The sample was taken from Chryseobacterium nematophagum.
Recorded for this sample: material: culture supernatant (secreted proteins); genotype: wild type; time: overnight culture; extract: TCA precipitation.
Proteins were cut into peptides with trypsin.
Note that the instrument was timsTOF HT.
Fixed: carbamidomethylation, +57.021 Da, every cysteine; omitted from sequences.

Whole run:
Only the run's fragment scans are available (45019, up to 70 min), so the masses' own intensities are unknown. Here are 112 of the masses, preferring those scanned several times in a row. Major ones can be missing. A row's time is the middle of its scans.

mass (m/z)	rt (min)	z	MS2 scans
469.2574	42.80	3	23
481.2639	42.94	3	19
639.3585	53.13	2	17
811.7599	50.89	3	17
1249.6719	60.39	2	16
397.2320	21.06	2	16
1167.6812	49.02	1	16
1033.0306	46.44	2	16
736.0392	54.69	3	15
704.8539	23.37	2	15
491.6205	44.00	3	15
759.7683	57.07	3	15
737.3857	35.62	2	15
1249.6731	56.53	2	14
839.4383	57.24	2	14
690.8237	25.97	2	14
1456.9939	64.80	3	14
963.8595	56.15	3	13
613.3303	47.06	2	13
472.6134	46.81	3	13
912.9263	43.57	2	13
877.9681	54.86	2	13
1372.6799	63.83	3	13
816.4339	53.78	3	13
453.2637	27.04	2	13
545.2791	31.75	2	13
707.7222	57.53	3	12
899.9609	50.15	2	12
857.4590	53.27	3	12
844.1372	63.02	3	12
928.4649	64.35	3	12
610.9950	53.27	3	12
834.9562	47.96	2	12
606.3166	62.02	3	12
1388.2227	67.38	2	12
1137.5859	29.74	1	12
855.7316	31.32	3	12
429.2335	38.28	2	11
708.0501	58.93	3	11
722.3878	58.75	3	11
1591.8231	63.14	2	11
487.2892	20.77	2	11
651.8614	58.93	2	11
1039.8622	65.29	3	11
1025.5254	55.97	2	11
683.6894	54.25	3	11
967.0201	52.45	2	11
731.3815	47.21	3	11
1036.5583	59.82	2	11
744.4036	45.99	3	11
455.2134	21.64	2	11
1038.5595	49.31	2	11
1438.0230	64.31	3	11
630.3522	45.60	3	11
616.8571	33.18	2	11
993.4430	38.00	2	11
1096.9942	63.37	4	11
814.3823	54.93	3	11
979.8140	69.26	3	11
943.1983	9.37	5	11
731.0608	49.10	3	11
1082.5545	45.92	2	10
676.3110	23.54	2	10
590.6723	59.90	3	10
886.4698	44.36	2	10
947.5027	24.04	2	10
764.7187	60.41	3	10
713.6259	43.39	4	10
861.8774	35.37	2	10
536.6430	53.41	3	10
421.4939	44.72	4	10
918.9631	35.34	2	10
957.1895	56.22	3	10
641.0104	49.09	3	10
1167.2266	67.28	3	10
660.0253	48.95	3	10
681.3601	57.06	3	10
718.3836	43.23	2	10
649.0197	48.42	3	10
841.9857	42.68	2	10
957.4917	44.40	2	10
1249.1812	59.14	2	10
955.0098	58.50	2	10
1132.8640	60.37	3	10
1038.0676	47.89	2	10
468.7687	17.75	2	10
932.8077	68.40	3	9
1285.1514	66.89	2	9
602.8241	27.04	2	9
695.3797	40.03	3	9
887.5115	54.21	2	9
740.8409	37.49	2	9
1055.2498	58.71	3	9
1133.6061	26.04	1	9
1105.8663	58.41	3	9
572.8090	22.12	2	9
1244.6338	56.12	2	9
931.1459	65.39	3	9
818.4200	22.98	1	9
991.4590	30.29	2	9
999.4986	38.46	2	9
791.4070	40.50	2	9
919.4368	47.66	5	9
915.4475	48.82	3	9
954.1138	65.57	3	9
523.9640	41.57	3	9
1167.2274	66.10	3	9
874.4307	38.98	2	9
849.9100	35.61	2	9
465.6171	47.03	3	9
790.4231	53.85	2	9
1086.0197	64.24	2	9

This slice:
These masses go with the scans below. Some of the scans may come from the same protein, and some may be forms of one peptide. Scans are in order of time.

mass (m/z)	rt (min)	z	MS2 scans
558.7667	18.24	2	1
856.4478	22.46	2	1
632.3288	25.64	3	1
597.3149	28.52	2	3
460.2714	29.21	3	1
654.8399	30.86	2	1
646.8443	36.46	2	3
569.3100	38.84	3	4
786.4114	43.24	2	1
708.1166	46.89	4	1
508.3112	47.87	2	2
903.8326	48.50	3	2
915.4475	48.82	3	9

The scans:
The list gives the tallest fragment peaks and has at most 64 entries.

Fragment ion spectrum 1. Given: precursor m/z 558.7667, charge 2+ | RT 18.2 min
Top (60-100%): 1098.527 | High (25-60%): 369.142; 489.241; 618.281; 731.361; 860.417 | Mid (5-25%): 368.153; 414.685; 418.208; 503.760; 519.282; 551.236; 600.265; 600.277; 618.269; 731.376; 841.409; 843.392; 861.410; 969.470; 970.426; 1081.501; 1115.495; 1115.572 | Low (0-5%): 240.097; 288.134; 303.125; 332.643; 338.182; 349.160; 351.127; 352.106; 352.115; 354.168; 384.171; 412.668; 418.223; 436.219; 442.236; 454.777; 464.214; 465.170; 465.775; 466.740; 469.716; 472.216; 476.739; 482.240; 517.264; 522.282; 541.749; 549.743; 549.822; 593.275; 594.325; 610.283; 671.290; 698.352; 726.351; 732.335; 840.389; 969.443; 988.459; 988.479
Peak assignments: b2-NH3 240.097 | b3-H2O 368.153 | b3-NH3 369.142 | y3 418.208 | y4-NH3 472.216 | y4 489.241 | y5-H2O 600.277 | b5-H2O 610.283 | y5 618.281 | y6 731.361 | y7-NH3 843.392 | y7 860.417 | y8 988.479
Putative peptide: QQELEAQDR (high, 99%)

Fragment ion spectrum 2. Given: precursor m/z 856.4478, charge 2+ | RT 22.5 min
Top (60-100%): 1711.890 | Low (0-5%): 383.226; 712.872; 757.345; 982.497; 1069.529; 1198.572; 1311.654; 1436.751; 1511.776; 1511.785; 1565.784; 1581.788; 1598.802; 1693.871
Peak assignments: b4-H2O 383.226 | y12++ 712.872 | y6 757.345 | y8 982.497 | y9 1069.529 | y10 1198.572 | y11 1311.654 | b13 1436.751 | y13 1511.776 | b14 1565.784 | y14-NH3 1581.788 | y14 1598.802 | precursor 1711.890
Putative peptide: LSSILESPKHNTEEK (high, 99%)

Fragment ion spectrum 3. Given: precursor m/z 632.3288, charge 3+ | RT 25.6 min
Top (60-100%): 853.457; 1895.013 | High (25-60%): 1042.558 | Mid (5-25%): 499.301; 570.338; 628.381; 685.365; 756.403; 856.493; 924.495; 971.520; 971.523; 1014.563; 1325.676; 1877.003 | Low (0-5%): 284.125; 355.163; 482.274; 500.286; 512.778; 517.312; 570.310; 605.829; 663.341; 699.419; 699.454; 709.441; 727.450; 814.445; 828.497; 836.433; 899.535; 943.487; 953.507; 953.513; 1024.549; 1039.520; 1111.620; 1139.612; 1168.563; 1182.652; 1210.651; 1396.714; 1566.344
Peak assignments: none
Putative peptide: no peptide assigned
Several fragments fit a peptide of similar m/z: IRTEKVENAPADAPNIR (3+), giving y4 499.301 | b4 500.286 | y5 570.338 | b5 628.381 | y6 685.365 | b6 727.450 | y7 756.403 | y8 853.457 | b7 856.493 | y9 924.495

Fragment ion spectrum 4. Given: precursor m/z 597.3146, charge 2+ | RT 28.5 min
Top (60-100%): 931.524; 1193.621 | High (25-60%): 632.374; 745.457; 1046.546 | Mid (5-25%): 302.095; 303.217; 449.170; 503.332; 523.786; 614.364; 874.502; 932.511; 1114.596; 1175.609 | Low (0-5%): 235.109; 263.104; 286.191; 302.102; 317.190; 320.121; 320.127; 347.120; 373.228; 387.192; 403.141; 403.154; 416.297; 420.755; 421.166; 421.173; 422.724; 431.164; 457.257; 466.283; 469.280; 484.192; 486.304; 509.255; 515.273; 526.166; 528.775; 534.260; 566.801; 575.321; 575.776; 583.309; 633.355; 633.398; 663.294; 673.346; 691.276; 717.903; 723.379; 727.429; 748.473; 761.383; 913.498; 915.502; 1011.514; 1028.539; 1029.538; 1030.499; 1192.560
Peak assignments: a2 235.109 | b2 263.104 | y2-NH3 286.191 | DGE internal 302.102 | y2 303.217 | b3 320.127 | y6++ 373.228 | y3 416.297 | a4 421.173 | b4-H2O 431.164 | b4 449.170 | y8-H2O++ 457.257 | y4-NH3 486.304 | y4 503.332 | y9-NH3++ 515.273 | y9++ 523.786 | y5-H2O 614.364 | y5 632.374 | y6 745.457 | y7 874.502 | y8-H2O 913.498 | y8 931.524 | y9-H2O 1028.539 | y9-NH3 1029.538 | y9 1046.546 | precursor 1193.621
Putative peptide: FDGELESLKR (high, 99%)

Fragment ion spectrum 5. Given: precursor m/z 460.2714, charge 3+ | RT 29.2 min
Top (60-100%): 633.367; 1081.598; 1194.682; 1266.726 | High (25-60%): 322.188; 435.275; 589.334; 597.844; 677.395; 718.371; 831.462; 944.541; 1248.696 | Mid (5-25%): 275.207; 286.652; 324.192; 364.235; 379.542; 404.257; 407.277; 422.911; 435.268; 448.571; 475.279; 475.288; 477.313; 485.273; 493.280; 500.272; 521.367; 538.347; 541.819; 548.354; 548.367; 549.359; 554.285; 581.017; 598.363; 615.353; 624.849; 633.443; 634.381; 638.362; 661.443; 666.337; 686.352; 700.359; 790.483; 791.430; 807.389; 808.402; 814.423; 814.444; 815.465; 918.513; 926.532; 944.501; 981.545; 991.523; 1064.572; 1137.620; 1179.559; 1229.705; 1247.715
Peak assignments: y2 275.207 | y5-NH3++ 286.652 | ALH internal 322.188 | LHI internal 364.235 | y3 404.257 | a4 407.277 | b4 435.268 | y4 475.288 | HIIE internal 493.280 | b5 548.354 | y5 589.334 | y10++ 597.844 | y11-NH3++ 624.849 | y11++ 633.367 | a6 633.443 | b6 661.443 | y6-H2O 700.359 | y6 718.371 | b7 790.483 | y7-NH3 814.423 | y7 831.462 | y8-H2O 926.532 | y8 944.541 | y9-NH3 1064.572 | y9 1081.598 | y10 1194.682 | y11-H2O 1247.715 | y11-NH3 1248.696
Putative peptide: IALHIIENAEKK (high, 99%)

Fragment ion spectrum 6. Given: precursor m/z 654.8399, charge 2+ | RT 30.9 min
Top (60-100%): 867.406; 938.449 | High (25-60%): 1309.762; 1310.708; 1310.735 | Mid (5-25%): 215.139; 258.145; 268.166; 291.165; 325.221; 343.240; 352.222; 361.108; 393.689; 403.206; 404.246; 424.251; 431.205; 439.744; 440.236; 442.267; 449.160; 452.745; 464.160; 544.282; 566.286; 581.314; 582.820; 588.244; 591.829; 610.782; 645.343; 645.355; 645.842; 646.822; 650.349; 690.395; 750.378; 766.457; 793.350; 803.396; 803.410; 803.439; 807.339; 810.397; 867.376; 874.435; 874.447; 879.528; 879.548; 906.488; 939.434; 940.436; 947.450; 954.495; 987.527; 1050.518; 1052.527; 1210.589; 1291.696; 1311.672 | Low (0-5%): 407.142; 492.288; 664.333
Peak assignments: b3 258.145 | y3 291.165 | y4 404.246 | CM[Oxidation]V internal 407.142 | b5-H2O 424.251 | b5 442.267 | GCM[Oxidation]V internal 464.160 | precursor-H2O++ 645.842 | y6 650.349 | y7-NH3 793.350 | y8-CH4SO 803.410 | y7 810.397 | y8 867.406 | y9-CH4SO 874.447 | y9 938.449 | y10-CH4SO 987.527
Putative peptide: VGTIAGCM[Oxidation]VLSGK (high, 99%)

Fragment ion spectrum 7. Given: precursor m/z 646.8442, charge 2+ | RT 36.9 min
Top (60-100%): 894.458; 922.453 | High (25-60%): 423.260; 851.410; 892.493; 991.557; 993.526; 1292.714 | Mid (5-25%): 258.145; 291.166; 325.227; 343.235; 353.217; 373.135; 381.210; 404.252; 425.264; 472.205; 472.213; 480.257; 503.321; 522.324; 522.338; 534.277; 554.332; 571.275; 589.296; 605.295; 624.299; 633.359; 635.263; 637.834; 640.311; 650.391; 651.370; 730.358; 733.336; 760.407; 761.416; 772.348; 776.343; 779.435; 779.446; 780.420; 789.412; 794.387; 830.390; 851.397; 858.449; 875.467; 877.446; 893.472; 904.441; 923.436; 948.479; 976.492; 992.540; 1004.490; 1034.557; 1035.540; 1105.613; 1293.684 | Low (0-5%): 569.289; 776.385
Relative to scan 6, the neutral mass is about 15.99 Da lighter. Shared peaks include that scan's b3, y3 and y4. Moved by the same mass: scan 6's y7 to 794.387, y8 to 851.410, y9 to 922.453.
Peak assignments: b3 258.145 | y3 291.166 | b4-H2O 353.217 | y4 404.252 | y5 503.321 | precursor-H2O++ 637.834 | b8-H2O 772.348 | y7-H2O 776.385 | y7 794.387 | y8 851.410 | y9-H2O 904.441 | y9 922.453 | y10 1035.540
Putative peptide: VGTIAGCMVLSGK (high, 99%)
Probable co-eluting peptide: EGIVNQQVYLK (2+), giving y3 423.260 | y5 650.391 | y7 892.493 | y8 991.557

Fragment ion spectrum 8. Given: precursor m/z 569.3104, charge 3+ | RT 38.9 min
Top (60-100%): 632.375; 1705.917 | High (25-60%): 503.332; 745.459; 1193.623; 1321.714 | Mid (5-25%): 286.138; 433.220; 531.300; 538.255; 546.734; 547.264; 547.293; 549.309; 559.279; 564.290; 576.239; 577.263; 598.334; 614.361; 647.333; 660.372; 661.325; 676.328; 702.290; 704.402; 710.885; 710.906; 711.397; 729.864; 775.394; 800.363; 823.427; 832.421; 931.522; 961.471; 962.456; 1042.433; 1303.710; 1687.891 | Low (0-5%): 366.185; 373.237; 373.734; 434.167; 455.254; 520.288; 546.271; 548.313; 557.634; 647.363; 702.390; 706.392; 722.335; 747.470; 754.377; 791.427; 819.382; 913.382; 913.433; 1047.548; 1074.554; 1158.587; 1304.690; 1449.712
Compared with scan 4, this peptide measures about 512.29 Da heavier. Recurring here: that scan's y4, y5, y6, y6++ and y8. Shifted by that mass: that scan's b2 to 775.394 (b7 here), b3 to 832.421 (b8 here), b4 to 961.471 (b9 here).
Peak assignments: b3 286.138 | y6++ 373.237 | y4 503.332 | y5-H2O 614.361 | y5 632.375 | b6 660.372 | y12-NH3++ 702.390 | y12++ 710.885 | y6 745.459 | b7 775.394 | b8 832.421 | y8 931.522 | b9 961.471 | b10 1074.554 | y10 1193.623 | y11-H2O 1303.710 | y11-NH3 1304.690 | y11 1321.714 | precursor 1705.917
Putative peptide: DGIVKFDGELESLKR (high, 99%)

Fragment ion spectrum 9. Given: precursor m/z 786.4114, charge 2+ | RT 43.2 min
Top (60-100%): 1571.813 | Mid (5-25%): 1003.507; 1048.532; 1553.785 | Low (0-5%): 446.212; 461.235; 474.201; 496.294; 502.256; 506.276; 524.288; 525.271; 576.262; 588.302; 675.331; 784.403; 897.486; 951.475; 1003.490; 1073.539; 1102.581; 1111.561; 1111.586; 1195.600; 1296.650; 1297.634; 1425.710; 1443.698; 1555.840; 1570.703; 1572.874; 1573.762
Peak assignments: y4 461.235 | a4 496.294 | b4-H2O 506.276 | b4 524.288 | y5 576.262 | PYLVD internal 588.302 | y6 675.331 | b6 784.403 | b7 897.486 | y8 951.475 | y9 1048.532 | b9 1111.586 | y10 1195.600 | y11 1296.650 | b11 1297.634 | b12 1425.710 | y12 1443.698 | precursor 1571.813
Putative peptide: KFTFPYLVDEGQK (high, 99%)

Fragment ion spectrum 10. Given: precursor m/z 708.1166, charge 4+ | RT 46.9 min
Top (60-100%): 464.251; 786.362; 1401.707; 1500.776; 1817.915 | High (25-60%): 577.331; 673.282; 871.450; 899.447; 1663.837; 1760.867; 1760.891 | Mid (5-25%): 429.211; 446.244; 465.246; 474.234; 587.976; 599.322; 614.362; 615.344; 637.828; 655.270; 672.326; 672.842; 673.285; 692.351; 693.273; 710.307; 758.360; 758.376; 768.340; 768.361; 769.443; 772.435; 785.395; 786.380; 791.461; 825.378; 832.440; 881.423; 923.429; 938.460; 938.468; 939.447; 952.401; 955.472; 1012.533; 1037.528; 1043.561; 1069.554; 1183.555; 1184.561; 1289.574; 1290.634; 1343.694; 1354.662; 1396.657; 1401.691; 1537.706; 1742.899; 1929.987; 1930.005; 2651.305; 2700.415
Peak assignments: b4 429.211 | y4-H2O 446.244 | y4 464.251 | y5 577.331 | b6-H2O 655.270 | y12++ 672.842 | b6 673.282 | y13-H2O++ 692.351 | b7-H2O 768.361 | b7 786.362 | y7 791.461 | a8 871.450 | b8 899.447 | b9 1012.533 | y9 1043.561 | b10 1069.554 | y13 1401.707 | y14 1500.776 | y15 1663.837 | y16-H2O 1742.899 | y16 1760.891 | y17 1817.915
Putative peptide: NGEKDELILGPYVGAETDHTIIPYGK (high, 99%)

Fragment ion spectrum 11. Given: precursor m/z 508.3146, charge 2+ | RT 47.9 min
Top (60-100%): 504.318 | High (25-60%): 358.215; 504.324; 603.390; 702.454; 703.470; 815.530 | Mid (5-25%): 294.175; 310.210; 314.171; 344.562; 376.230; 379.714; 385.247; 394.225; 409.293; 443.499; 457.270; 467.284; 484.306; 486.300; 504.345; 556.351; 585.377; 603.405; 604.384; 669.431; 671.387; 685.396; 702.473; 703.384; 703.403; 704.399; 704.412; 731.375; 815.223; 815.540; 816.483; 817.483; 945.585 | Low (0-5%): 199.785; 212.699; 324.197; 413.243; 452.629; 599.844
Peak assignments: VPI internal 310.210 | b3 314.171 | PIF internal 358.215 | a4 385.247 | b4 413.243 | y4 504.318 | y5 603.390 | y6 702.454 | y7 815.540
Putative peptide: AEIVVPIFK (high, 99%)

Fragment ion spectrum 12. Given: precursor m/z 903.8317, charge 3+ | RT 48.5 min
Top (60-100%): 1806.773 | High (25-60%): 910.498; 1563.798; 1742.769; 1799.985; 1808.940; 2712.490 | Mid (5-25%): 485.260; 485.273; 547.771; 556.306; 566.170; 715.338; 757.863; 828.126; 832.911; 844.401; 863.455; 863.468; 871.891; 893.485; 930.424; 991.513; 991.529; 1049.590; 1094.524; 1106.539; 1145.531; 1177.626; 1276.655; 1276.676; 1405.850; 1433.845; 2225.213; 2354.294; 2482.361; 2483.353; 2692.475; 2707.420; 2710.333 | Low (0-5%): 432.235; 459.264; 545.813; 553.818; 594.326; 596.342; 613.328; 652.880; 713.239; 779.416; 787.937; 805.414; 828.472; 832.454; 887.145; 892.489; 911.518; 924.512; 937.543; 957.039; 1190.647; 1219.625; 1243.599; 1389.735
Peak assignments: y8++ 432.235 | b4 485.273 | b11++ 553.818 | b5 556.306 | y5 594.326 | b6 613.328 | b8-H2O 779.416 | y25+++ 828.126 | y8 863.468 | b9-H2O 892.489 | b9-NH3 893.485 | b9 910.498 | y19++ 957.039 | y10 991.529 | b22-H2O++ 1049.590 | y11 1106.539 | y24++ 1177.626 | b12-NH3 1190.647 | y12 1219.625 | y13 1276.655 | y14 1389.735 | b14 1433.845 | y18 1799.985 | y23 2225.213 | y24 2354.294 | y25 2482.361 | y25 13C 2483.353
Putative peptide: NLKEAGPSIPVTILGLDGAPTAGDKFK (high, 99%)

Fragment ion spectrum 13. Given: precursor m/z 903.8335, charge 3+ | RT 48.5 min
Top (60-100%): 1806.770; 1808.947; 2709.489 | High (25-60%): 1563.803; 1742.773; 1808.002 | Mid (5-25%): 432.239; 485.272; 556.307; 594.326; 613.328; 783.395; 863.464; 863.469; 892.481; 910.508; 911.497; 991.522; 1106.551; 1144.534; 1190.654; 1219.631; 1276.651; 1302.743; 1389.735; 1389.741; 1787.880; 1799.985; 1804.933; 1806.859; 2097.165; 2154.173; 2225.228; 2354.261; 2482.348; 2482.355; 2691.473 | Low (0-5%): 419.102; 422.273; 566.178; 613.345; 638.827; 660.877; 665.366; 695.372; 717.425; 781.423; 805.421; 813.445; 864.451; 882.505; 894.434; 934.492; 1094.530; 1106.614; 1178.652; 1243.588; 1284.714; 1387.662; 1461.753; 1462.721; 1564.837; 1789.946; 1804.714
Same precursor as scan 12 and at about the same time. Recurring here: that scan's y11, y12, y13, y14, y18, y23, y24 and y25.
Peak assignments: y3 422.273 | y8++ 432.239 | b4 485.272 | b5 556.307 | y5 594.326 | b6 613.328 | y13++ 638.827 | b13++ 660.877 | y6 665.366 | y14++ 695.372 | b14++ 717.425 | y8 863.464 | a9 882.505 | b9-H2O 892.481 | b9 910.508 | y9 934.492 | y10 991.522 | y11 1106.551 | b11 1106.614 | b12-NH3 1190.654 | y12 1219.631 | y13 1276.651 | b13-H2O 1302.743 | y14 1389.735 | y18 1799.985 | y21 2097.165 | y22 2154.173 | y23 2225.228 | y24 2354.261 | y25 2482.355 | precursor 2709.489
Putative peptide: NLKEAGPSIPVTILGLDGAPTAGDKFK (high, 99%)

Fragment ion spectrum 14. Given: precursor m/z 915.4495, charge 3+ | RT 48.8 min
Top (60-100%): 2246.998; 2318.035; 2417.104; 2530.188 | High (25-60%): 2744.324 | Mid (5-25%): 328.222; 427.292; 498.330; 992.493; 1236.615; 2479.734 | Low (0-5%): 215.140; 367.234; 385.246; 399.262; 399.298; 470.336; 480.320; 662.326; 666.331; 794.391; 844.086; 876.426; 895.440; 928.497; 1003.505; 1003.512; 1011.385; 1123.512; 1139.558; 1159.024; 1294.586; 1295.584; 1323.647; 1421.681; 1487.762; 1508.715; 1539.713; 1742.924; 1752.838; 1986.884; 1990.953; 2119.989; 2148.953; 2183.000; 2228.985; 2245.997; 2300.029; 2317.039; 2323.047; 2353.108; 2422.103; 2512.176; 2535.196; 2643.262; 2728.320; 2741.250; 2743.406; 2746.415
Peak assignments: none
Putative peptide: none found
Several fragments fit a peptide of similar m/z: TLIVAPYTTHCYSPFPTQCLM[Oxidation]VK (3+), giving b2 215.140 | b3 328.222 | b4 427.292 | b5 498.330 | y5 666.331 | y6 794.391 | y7 895.440 | y8 992.493 | y9 1139.558 | y10 1236.615 | y11 1323.647 | y17 2148.953 | y18 2245.997 | y19 2317.039

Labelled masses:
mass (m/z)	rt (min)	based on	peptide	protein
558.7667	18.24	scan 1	QQELEAQDR	infB
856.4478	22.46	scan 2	LSSILESPKHNTEEK	GAF domain-containing protein (A0A3M7TH74)
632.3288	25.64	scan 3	unknown	-
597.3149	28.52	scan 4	FDGELESLKR	infB
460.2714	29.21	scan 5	IALHIIENAEKK	Cysteine synthase family protein (A0A3M7L8C9)
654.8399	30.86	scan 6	VGTIAGCM[Oxidation]VLSGK	infB
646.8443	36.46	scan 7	VGTIAGCMVLSGK	infB
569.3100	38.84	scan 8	DGIVKFDGELESLKR	infB
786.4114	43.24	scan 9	KFTFPYLVDEGQK	Thioredoxin family protein (A0A3M7LGZ9)
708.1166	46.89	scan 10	NGEKDELILGPYVGAETDHTIIPYGK	GAF domain-containing protein (A0A3M7TH74)
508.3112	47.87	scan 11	AEIVVPIFK	GAF domain-containing protein (A0A3M7TH74)
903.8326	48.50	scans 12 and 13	NLKEAGPSIPVTILGLDGAPTAGDKFK	infB
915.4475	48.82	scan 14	unknown	-

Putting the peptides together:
- Scans 1, 4, 6, 7, 8, 12 and 13: 5 peptides of Translation initiation factor IF-2 (infB, A0A3M7LEB2). These scans cover residues 397-405, 714-740, 907-919 and 931-945 of its 988 residues.
- Scans 2, 10 and 11: 3 peptides of GAF domain-containing protein (D1631_13760, A0A3M7TH74). These scans cover residues 8-22, 46-71 and 104-112 of its 149 residues.